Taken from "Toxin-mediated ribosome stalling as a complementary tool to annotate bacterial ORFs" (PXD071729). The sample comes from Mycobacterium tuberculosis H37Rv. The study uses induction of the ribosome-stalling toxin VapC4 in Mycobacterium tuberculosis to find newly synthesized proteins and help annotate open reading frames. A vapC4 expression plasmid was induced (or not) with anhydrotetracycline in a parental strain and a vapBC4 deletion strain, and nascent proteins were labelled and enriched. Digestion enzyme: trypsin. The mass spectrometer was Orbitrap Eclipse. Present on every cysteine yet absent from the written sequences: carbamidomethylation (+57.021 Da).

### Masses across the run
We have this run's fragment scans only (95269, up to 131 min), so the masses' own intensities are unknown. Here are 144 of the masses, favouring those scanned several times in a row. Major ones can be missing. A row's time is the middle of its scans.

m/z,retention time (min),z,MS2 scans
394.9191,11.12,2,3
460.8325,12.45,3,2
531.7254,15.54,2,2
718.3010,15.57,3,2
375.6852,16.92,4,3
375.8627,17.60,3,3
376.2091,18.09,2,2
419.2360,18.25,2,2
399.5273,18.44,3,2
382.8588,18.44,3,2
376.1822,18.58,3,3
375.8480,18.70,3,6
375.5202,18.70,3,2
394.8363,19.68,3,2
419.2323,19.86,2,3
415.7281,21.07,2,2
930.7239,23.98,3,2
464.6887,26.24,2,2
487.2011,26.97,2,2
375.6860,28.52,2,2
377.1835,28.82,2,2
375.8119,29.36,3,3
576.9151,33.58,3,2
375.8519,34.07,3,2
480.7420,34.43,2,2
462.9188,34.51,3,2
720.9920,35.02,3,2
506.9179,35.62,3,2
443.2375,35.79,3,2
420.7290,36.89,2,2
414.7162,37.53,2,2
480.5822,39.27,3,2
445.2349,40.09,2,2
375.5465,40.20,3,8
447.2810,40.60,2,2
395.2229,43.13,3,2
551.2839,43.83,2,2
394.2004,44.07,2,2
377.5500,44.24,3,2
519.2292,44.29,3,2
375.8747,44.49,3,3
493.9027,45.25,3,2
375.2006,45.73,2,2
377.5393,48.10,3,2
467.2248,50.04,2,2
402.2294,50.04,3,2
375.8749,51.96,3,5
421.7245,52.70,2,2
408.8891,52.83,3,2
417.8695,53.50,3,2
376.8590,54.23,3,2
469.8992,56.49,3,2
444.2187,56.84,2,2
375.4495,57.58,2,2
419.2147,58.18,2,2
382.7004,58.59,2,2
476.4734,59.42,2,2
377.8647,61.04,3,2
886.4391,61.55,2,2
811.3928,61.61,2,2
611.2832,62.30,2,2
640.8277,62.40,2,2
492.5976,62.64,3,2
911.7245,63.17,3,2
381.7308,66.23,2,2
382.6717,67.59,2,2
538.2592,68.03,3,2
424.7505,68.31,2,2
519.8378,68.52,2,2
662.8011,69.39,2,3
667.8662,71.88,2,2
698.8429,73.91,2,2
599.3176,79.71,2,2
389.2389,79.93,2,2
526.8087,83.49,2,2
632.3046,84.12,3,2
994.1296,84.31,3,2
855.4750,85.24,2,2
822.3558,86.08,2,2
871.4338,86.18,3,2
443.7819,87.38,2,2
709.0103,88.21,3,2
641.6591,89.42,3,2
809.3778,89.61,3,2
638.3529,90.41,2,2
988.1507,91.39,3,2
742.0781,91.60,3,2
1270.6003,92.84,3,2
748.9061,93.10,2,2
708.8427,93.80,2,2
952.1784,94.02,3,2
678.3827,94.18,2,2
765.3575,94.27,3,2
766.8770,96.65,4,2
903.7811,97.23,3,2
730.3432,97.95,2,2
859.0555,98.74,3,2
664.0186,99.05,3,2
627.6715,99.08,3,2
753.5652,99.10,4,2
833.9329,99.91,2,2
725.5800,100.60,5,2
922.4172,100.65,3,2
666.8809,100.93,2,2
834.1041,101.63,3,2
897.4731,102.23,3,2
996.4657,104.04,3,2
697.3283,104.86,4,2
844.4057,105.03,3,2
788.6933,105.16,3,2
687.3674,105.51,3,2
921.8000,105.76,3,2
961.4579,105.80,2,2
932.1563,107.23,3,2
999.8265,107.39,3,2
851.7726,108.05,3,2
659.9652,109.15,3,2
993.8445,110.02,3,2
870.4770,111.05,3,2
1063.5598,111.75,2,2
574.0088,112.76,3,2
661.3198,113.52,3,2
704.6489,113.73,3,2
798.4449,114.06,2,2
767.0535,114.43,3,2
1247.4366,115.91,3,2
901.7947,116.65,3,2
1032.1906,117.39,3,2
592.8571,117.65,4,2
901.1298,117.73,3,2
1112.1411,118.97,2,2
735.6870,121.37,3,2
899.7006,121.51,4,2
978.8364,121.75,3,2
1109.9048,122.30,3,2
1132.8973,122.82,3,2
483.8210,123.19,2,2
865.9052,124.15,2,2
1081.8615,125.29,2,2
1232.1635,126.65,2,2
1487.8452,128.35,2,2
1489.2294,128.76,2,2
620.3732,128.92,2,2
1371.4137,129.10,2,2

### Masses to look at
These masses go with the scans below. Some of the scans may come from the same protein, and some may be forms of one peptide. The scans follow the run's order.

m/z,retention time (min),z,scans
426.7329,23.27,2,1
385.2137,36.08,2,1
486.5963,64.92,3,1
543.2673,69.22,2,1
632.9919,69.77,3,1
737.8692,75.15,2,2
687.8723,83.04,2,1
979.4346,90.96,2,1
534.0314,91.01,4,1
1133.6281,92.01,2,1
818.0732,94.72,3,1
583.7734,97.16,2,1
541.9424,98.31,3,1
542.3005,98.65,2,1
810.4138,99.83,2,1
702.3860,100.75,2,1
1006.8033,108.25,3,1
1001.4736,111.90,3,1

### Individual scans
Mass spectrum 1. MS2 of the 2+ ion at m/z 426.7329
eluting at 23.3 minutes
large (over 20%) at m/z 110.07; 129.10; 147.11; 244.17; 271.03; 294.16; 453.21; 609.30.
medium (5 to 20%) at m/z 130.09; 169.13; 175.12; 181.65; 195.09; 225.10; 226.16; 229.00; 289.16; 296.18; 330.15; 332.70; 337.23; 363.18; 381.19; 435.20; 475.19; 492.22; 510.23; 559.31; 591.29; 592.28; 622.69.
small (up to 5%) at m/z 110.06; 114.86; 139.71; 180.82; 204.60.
Top hit: VGHSLDPK [0.98]
From: methylmalonate-semialdehyde dehydrogenase (CoA acylating) (mmsA, O53816)
Peak annotations:
110.07,H immonium
129.10,a2
130.09,y1-NH3
147.11,y1
195.09,GH internal
225.10,HS internal
226.16,y2-H2O
244.17,y2
294.16,b3
363.18,b4-H2O
381.19,b4
453.21,HSLD internal
559.31,y5
591.29,b6-H2O
609.30,b6

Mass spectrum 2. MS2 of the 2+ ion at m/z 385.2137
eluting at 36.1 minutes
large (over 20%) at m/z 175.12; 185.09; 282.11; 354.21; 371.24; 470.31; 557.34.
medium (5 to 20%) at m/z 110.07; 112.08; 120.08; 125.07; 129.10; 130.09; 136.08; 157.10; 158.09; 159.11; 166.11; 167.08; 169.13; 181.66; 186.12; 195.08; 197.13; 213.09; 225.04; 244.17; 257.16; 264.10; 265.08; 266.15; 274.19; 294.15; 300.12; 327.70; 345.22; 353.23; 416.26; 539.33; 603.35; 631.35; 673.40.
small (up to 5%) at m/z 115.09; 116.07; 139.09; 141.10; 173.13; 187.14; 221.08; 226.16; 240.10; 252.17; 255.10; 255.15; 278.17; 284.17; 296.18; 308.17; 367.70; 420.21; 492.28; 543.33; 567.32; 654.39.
Top hit: DPSVPVR [0.99]
From: methylmalonate-semialdehyde dehydrogenase (CoA acylating) (mmsA, O53816)
Peak annotations:
158.09,y1-NH3
169.13,VP-CO internal
175.12,y1
185.09,a2
195.08,b2-H2O
197.13,VP internal
213.09,b2
257.16,y2-NH3
274.19,y2
282.11,b3-H2O
300.12,b3
327.70,y6^2
353.23,y3-H2O
354.21,y3-NH3
371.24,y3
470.31,y4
539.33,y5-H2O
557.34,y5
654.39,y6

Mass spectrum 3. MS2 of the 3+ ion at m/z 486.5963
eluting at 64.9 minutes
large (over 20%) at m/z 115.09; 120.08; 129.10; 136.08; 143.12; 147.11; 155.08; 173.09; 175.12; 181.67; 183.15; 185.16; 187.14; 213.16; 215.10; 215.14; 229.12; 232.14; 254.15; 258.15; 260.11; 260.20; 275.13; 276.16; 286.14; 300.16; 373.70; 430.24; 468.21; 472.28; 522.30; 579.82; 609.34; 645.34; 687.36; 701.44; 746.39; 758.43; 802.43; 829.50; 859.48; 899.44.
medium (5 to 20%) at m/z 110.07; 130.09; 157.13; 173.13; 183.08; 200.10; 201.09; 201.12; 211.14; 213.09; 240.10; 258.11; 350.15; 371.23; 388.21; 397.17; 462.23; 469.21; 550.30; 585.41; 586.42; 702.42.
Top hit: EAVDAILHHPDIK [0.99]
From: methylmalonate-semialdehyde dehydrogenase (CoA acylating) (mmsA, O53816)
Peak annotations:
110.07,H immonium
129.10,y1-H2O
130.09,y1-NH3
147.11,y1
173.09,a2
183.08,b2-H2O
201.09,b2
260.20,y2
286.14,AVD internal
300.16,b3
350.15,HPD internal
373.70,y6^2
388.21,LHH internal
397.17,b4-H2O
430.24,y7^2
468.21,b5-H2O
472.28,y4
522.30,y9^2
579.82,y10^2
609.34,y5
746.39,y6
859.48,y7

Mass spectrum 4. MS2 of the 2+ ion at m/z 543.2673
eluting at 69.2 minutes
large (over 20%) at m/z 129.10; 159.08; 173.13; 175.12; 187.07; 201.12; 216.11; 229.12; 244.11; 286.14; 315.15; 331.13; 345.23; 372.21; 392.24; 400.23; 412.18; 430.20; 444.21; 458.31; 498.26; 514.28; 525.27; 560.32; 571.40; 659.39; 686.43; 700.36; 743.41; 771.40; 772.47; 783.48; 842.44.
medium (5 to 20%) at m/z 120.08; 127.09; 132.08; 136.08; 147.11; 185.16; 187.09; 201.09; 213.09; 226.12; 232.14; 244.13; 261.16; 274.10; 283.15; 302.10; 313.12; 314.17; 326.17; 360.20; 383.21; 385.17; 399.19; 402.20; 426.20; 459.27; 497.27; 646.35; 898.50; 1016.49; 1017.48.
Top hit: GWAAWNPQR [0.99]
From: methylmalonate-semialdehyde dehydrogenase (CoA acylating) (mmsA, O53816)
Peak annotations:
175.12,y1
216.11,a2
244.11,b2
315.15,b3
383.21,y3-NH3
400.23,y3
514.28,y4
700.36,y5
771.40,y6
842.44,y7
Likely interfering peptide: DADPDLIIGR/2 at m/z 542.79, with b2 187.07, y2 232.14, b3 302.10, y3 345.23, y4 458.31, y5 571.40, y6 686.43, y7 783.48, y8 898.50

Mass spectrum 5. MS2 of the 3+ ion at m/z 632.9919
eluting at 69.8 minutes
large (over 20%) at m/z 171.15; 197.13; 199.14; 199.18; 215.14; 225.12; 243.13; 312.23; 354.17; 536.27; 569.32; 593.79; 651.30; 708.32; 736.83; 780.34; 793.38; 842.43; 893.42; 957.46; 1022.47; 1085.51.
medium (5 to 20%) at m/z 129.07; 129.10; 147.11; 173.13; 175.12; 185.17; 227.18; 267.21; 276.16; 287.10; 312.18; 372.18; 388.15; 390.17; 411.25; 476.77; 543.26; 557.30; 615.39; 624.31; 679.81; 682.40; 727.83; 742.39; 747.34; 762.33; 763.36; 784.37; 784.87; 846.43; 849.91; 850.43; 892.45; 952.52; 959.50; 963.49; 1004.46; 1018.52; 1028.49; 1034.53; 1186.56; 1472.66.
Top hit: VVIIGGGDTGADCLGTVHR [0.99]
From: Glutamate synthase [NADPH] small chain (gltD, P9WN19)
Peak annotations:
129.07,GA internal
171.15,a2
175.12,y1
199.14,b2
199.18,II-CO internal
227.18,II internal
276.16,y5-H2O^2
287.10,GGGD internal
312.18,y2
312.23,b3
411.25,y3
543.26,y10^2
569.32,y5
593.79,y11^2
651.30,y12^2
679.81,y13^2
682.40,y6
708.32,y14^2
727.83,y15-H2O^2
736.83,y15^2
784.37,y16-H2O^2
784.87,y16-NH3^2
793.38,y16^2
842.43,y7
849.91,y17^2
957.46,y8
1028.49,y9
1085.51,y10
1186.56,y11
1472.66,y15
Likely interfering peptide: EIELEDPYEK/2 at m/z 632.80, with y1 147.11, b2 243.13, b3 372.18, y4 536.27, y6 780.34, y7 893.42, y8 1022.47

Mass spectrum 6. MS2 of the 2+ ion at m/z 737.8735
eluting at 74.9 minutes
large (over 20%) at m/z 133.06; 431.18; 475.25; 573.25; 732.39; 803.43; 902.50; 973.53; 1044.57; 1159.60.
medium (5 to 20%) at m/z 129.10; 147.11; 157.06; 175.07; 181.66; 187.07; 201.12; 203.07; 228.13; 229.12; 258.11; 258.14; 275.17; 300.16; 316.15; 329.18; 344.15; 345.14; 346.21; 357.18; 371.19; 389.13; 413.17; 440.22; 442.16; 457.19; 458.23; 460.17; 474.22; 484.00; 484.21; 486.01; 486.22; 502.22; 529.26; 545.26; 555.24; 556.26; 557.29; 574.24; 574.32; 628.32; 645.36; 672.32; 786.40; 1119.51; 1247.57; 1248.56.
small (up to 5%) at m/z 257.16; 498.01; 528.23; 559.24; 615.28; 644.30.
Top hit: SDIDAAVASAVEAQK [0.99]
From: methylmalonate-semialdehyde dehydrogenase (CoA acylating) (mmsA, O53816)
Peak annotations:
129.10,y1-H2O
147.11,y1
175.07,a2
187.07,DA internal
201.12,DI-CO internal
203.07,b2
229.12,DI internal
257.16,y2-H2O
258.11,DAA internal
258.14,y2-NH3
275.17,y2
300.16,IDA internal
316.15,b3
329.18,y3-NH3
344.15,DID internal
346.21,y3
357.18,DAAV internal
371.19,IDAA internal
413.17,b4-H2O
431.18,b4
458.23,y4-NH3
474.22,a5
475.25,y4
484.21,b5-H2O
502.22,b5
545.26,a6
555.24,b6-H2O
557.29,y5-NH3
573.25,b6
574.32,y5
645.36,y6
672.32,b7
732.39,y7
786.40,y8-NH3
803.43,y8
902.50,y9
973.53,y10
1044.57,y11
1159.60,y12

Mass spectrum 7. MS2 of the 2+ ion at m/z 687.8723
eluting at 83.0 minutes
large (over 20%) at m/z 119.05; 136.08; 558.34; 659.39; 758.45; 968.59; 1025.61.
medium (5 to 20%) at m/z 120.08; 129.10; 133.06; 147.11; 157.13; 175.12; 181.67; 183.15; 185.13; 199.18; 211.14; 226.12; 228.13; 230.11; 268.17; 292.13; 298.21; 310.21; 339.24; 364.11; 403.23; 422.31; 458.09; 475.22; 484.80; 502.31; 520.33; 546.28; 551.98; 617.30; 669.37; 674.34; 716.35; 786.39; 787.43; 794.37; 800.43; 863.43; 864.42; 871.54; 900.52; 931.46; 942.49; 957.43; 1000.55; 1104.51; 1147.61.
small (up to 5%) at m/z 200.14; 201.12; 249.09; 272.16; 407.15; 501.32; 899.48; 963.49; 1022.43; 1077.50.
Top hit: ADYGPLVTGAALAR [0.99]
From: methylmalonate-semialdehyde dehydrogenase (CoA acylating) (mmsA, O53816)
Peak annotations:
136.08,Y immonium
157.13,AL-CO internal
175.12,y1
183.15,PL-CO internal
185.13,AL internal
201.12,VT internal
211.14,PL internal
230.11,TGA internal
268.17,GPL internal
310.21,PLV internal
407.15,b4
484.80,y10^2
501.32,y5
558.34,y6
617.30,b6
659.39,y7
758.45,y8
871.54,y9
968.59,y10
1025.61,y11

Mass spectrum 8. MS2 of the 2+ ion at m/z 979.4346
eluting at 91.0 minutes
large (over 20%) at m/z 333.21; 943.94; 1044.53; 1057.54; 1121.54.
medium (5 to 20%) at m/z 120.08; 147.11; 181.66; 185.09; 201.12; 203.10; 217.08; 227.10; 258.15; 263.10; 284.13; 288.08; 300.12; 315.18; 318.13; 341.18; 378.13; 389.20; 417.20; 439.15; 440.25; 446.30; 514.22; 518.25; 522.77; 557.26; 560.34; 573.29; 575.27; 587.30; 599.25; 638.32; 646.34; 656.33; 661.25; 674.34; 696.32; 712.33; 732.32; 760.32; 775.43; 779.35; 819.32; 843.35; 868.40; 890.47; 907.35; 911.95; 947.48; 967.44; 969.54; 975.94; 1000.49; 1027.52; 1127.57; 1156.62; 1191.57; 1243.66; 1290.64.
Top hit: GDDFDTSVPGVFVAGDM[Oxidation]GR [0.60]; else another sequence or form [0.40]
From: Glutamate synthase [NADPH] small chain (gltD, P9WN19), if the peptide is right
Peak annotations:
120.08,F immonium
288.08,b3
315.18,y3-CH4SO
819.32,b8-H2O
868.40,y8
1057.54,y11-CH4SO
1121.54,y11
Likely interfering peptide: TTDVTGVVTLPEGTEM[Oxidation]VM[Oxidation]PGDNTNISVK/3 at m/z 979.81, with y1 147.11, b2 203.10, b3 318.13, y3 333.21, b4 417.20, b5 518.25, y5 560.34, b6 575.27, b7 674.34, y7 775.43, y9 947.48, y10 1044.53, y11 1191.57, y12 1290.64

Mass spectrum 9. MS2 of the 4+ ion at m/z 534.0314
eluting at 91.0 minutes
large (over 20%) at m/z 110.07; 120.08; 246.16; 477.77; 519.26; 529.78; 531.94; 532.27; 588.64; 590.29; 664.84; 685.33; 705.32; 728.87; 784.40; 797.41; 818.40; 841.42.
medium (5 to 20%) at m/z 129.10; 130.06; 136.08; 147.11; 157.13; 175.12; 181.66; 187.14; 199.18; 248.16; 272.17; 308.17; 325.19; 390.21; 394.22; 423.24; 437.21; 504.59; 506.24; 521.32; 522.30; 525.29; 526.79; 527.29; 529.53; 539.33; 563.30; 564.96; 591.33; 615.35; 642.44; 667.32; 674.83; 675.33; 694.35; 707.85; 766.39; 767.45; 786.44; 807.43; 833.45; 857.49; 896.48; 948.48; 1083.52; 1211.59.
Top hit: QGAIAVHQFEIMPRPPDAR [0.90]
From: Glutamate synthase [NADPH] small chain (gltD, P9WN19)
Peak annotations:
110.07,H immonium
120.08,F immonium
175.12,y1
246.16,y2
308.17,AVH internal
394.22,b8-H2O^2
423.24,b5-H2O
522.30,b6-H2O
526.79,y9^2
529.53,precursor-H2O^4
529.78,precursor-H2O^4 isotope
531.94,y13^3
532.27,b10-H2O^2
563.30,PRPPD internal
564.96,y14^3
588.64,y15^3
664.84,y11^2
728.87,y12^2
797.41,y13^2
Likely interfering peptide: HTIFGEVIDAESQR/3 at m/z 534.60, with y3 390.21, y4 519.26, y5 590.29, b6 685.33, y6 705.32, b7 784.40, y7 818.40

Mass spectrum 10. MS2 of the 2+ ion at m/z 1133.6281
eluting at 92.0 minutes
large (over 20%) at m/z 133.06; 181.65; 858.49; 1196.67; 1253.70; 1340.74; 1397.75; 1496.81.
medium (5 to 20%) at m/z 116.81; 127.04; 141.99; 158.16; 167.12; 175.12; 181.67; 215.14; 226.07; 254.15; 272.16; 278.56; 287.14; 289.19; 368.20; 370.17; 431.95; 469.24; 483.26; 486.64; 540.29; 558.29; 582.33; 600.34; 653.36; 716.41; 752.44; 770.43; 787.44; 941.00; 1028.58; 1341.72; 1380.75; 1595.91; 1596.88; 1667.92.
Top hit: LTGQTVAVVGSGPAGLAAAQQLTR [0.99]
From: Glutamate synthase [NADPH] small chain (gltD, P9WN19)
Peak annotations:
175.12,y1
215.14,b2
254.15,b3-H2O
272.16,b3
287.14,TGQ internal
483.26,b5-H2O
582.33,b6-H2O
600.34,b6
653.36,b7-H2O
716.41,y6
752.44,b8-H2O
770.43,b8
787.44,y7
858.49,y8
1028.58,y10
1196.67,y12
1253.70,y13
1340.74,y14
1380.75,y15-NH3
1397.75,y15
1496.81,y16
1595.91,y17

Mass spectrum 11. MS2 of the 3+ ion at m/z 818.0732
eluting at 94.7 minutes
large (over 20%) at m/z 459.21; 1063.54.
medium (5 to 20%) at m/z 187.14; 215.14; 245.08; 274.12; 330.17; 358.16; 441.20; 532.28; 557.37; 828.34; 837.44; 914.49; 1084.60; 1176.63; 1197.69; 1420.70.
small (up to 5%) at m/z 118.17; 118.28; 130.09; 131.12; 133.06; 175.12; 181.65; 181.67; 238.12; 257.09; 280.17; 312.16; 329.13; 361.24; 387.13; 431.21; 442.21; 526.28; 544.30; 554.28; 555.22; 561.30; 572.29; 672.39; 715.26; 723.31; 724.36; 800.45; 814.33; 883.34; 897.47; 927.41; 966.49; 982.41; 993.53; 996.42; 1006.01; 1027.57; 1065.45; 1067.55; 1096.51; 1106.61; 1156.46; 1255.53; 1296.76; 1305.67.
Top hit: LCPAPCEPACVLGINQDPVTIK [0.99]
From: Glutamate synthase [NADPH] small chain (gltD, P9WN19)
Peak annotations:
130.09,y1-NH3
274.12,b2
312.16,DPV internal
329.13,CPA internal
361.24,y3
387.13,PCE internal
442.21,b4
555.22,PAPCE internal
557.37,y5
672.39,y6
715.26,PCEPAC internal
800.45,y7
828.34,b7
897.47,y8-NH3
914.49,y8
996.42,b9
1006.01,y18^2
1027.57,y9
1084.60,y10
1156.46,b10
1197.69,y11
1255.53,b11
1296.76,y12
Likely interfering peptide: TIDEIPELYESAVR/2 at m/z 817.92, with y1 175.12, b2 215.14, b3 330.17, b4 459.21, y5 561.30, b5 572.29, y6 724.36, y7 837.44, y8 966.49, y9 1063.54, y10 1176.63, y11 1305.67, y12 1420.70

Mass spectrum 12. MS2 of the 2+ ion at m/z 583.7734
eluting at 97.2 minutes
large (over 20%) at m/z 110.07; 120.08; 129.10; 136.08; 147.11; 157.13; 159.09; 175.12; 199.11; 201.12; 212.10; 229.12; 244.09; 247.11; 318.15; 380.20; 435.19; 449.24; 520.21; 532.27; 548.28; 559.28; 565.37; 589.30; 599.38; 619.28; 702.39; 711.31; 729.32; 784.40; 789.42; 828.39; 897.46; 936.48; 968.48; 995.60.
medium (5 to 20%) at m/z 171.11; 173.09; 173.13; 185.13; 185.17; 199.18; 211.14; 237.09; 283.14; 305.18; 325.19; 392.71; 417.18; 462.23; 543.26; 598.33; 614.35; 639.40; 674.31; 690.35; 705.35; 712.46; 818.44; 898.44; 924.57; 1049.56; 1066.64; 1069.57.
Top hit: DGAEFVIPTMS [0.99]
From: methylmalonate-semialdehyde dehydrogenase (CoA acylating) (mmsA, O53816)
Peak annotations:
120.08,F immonium
237.09,y2
244.09,b3
417.18,y4-H2O
435.19,y4
520.21,b5
548.28,y5
619.28,b6
Likely interfering peptide: ELHYADVSALYTAIGEGHVSAK/4 at m/z 583.55, with y1 147.11, y3 305.18, b3 380.20, b4 543.26, y6 598.33, b6 729.32, y8 784.40, b7 828.39, y11 1069.57

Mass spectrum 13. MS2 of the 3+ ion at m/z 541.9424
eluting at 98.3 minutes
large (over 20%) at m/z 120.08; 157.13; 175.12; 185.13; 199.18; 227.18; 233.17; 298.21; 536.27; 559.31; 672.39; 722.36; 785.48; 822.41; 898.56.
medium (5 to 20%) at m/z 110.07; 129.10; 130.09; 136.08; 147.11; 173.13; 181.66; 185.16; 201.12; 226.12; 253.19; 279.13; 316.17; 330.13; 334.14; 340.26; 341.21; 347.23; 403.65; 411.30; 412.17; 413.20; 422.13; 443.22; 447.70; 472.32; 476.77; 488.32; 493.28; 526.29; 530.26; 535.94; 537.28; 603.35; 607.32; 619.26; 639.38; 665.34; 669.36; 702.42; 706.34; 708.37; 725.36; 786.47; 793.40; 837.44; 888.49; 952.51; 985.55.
Top hit: ADFDAVVLAGGATAW[Trp->Kynurenin]R [0.40]; else another sequence or form [0.60]
From: Glutamate synthase [NADPH] small chain (gltD, P9WN19), if the peptide is right
Peak annotations:
120.08,F immonium
175.12,y1
334.14,b3
535.94,precursor-H2O^3
536.27,precursor-NH3^3
537.28,y4
619.26,b6
665.34,y6
722.36,y7
793.40,y8

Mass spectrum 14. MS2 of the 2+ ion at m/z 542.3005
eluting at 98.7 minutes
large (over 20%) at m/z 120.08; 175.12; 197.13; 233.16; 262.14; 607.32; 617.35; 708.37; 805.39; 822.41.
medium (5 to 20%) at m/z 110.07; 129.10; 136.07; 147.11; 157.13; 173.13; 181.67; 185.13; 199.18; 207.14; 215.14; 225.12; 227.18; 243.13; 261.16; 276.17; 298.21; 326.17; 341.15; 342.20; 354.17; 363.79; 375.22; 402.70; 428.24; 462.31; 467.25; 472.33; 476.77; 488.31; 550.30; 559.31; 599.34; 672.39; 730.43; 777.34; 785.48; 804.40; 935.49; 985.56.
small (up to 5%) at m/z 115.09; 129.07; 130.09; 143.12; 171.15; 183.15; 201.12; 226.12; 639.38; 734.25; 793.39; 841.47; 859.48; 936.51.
Top hit: [Gln->pyro-Glu]-QIELEIIDK [0.99]
From: Glutamate synthase [NADPH] small chain (gltD, P9WN19)
Peak annotations:
129.10,y1-H2O
130.09,y1-NH3
147.11,y1
197.13,a2
225.12,b2
262.14,y2
326.17,a3
342.20,IID internal
354.17,b3
375.22,y3
467.25,b4
488.31,y4
599.34,y5-H2O
617.35,y5
730.43,y6
841.47,y7-H2O
859.48,y7
Likely interfering peptide: ALLLIPDSIK/2 at m/z 541.84, with b2 185.13, b3 298.21, y5 559.31, y6 672.39, y7 785.48

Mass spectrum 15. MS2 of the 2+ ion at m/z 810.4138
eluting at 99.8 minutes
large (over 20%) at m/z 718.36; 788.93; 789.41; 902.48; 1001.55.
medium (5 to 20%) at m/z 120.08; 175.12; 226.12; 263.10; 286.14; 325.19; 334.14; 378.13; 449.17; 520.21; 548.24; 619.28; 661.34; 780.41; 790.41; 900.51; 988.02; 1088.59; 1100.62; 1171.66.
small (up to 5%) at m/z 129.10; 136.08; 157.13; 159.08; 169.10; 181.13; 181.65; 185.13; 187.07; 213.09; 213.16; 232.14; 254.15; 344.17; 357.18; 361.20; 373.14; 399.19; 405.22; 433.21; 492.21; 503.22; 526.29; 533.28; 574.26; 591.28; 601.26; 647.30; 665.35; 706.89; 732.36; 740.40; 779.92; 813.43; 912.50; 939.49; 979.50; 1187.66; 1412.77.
Top hit: ADFDAVVLAGGATAWR [0.99]
From: Glutamate synthase [NADPH] small chain (gltD, P9WN19)
Peak annotations:
120.08,F immonium
157.13,LA-CO internal
159.08,a2
175.12,y1
185.13,LA internal
187.07,b2
213.16,VL internal
263.10,DF internal
286.14,DAV internal
334.14,b3
344.17,y2-NH3
361.20,y2
378.13,DFD internal
433.21,FDAV internal
449.17,b4
492.21,a5
520.21,b5
533.28,y4
591.28,a6
601.26,b6-H2O
619.28,b6
661.34,y6
718.36,y7
789.41,y8
813.43,b8-H2O
902.48,y9
1001.55,y10
1100.62,y11
1171.66,y12

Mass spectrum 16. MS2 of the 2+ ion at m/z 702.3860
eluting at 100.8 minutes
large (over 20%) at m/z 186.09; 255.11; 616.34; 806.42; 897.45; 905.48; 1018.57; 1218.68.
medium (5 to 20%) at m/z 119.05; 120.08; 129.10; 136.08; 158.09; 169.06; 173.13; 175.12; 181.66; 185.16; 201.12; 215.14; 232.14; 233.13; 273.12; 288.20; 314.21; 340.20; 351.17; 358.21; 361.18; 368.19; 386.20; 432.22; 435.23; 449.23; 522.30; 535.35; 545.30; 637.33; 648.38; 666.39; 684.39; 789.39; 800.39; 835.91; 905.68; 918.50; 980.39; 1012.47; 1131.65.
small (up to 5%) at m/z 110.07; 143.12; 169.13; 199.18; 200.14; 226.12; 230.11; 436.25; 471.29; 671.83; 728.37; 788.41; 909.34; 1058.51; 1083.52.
Top hit: GQSLIVW[Trp->Kynurenin]AIAEGR [0.90]
From: Glutamate synthase [NADPH] small chain (gltD, P9WN19)
Peak annotations:
158.09,a2
169.06,b2-NH3
173.13,SL-CO internal
175.12,y1
186.09,b2
201.12,SL internal
232.14,y2
255.11,b3-H2O
273.12,b3
314.21,SLI internal
358.21,a4
361.18,y3
368.19,b4-H2O
386.20,b4
432.22,y4
545.30,y5
616.34,y6
788.41,y7-H2O
789.39,y7-NH3
806.42,y7
905.48,y8
1018.57,y9
1131.65,y10
1218.68,y11

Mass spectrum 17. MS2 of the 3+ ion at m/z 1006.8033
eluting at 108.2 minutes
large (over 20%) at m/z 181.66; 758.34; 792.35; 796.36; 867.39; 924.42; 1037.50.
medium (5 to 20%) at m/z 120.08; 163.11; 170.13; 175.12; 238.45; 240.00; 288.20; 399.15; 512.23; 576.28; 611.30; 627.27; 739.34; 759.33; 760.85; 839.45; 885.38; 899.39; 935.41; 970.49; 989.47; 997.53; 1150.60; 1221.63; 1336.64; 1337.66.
Top hit: NHM[Oxidation]IVM[Oxidation]PDADLDQAVDALIGAGYGSAGER [0.99]
From: methylmalonate-semialdehyde dehydrogenase (CoA acylating) (mmsA, O53816)
Peak annotations:
175.12,y1
399.15,b3
512.23,b4
576.28,y6
611.30,b5
627.27,PDADLD internal
739.34,y7
758.34,b6
792.35,b14^2
796.36,y8
867.39,y9
899.39,b16^2
924.42,y10
989.47,y20^2
1037.50,y11
1150.60,y12
1221.63,y13
1336.64,y14

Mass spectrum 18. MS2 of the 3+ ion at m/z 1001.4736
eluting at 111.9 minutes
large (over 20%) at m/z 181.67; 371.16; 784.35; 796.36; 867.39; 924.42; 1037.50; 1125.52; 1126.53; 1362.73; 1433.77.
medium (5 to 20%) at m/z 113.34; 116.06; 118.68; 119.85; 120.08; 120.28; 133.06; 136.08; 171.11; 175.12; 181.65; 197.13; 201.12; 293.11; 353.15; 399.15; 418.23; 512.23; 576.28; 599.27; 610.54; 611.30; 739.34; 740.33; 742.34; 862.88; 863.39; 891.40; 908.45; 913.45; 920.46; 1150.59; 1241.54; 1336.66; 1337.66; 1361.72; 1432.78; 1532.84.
Compared with scan 17, this peptide measures about 15.99 Da lighter. Shared peaks include scan 17's y6, y7, y8, y9, y10, y11, y12 and y14. Moved by the same mass, divided by the ion's charge: scan 17's b6 to 742.34, b14^2 to 784.35, b16^2 to 891.40.
Top hit: NHM[Oxidation]IVMPDADLDQAVDALIGAGYGSAGER [0.99]
From: methylmalonate-semialdehyde dehydrogenase (CoA acylating) (mmsA, O53816)
Peak annotations:
136.08,Y immonium
171.11,AV internal
175.12,y1
399.15,b3
512.23,b4
576.28,y6
611.30,b5
739.34,y7
742.34,b6
784.35,b14^2
796.36,y8
867.39,y9
891.40,b16^2
924.42,y10
1037.50,y11
1150.59,y12
1336.66,y14
1337.66,y14 isotope

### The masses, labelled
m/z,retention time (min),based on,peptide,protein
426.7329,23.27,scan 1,VGHSLDPK,mmsA
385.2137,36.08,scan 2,DPSVPVR,mmsA
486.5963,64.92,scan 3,EAVDAILHHPDIK,mmsA
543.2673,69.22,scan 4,GWAAWNPQR,mmsA
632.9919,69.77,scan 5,VVIIGGGDTGADCLGTVHR,gltD
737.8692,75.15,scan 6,SDIDAAVASAVEAQK,mmsA
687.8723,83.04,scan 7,ADYGPLVTGAALAR,mmsA
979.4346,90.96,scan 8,GDDFDTSVPGVFVAGDM[Oxidation]GR (uncertain),"gltD, if the peptide is right"
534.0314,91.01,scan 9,QGAIAVHQFEIMPRPPDAR,gltD
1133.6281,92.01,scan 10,LTGQTVAVVGSGPAGLAAAQQLTR,gltD
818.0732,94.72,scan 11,LCPAPCEPACVLGINQDPVTIK,gltD
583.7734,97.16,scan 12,DGAEFVIPTMS,mmsA
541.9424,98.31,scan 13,ADFDAVVLAGGATAW[Trp->Kynurenin]R (only a guess),"gltD, if the peptide is right"
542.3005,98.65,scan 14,[Gln->pyro-Glu]-QIELEIIDK,gltD
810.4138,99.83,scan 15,ADFDAVVLAGGATAWR,gltD
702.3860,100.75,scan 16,GQSLIVW[Trp->Kynurenin]AIAEGR,gltD
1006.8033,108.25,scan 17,NHM[Oxidation]IVM[Oxidation]PDADLDQAVDALIGAGYGSAGER,mmsA
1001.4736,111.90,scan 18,NHM[Oxidation]IVMPDADLDQAVDALIGAGYGSAGER,mmsA

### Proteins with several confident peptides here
- Scans 1, 2, 3, 4, 6, 7, 12, 17 and 18: 8 peptides of methylmalonate-semialdehyde dehydrogenase (CoA acylating) (mmsA, O53816). These scans cover residues 42-65, 179-185, 208-220, 253-281, 312-333 and 500-510 of its 510 residues.
- Scans 5, 9, 10, 11, 14, 15 and 16: 7 peptides of Glutamate synthase [NADPH] small chain (gltD, P9WN19). These scans cover residues 97-127, 142-165, 228-243, 290-327 and 448-460 of its 488 residues. Scans 8 and 13 may belong here too.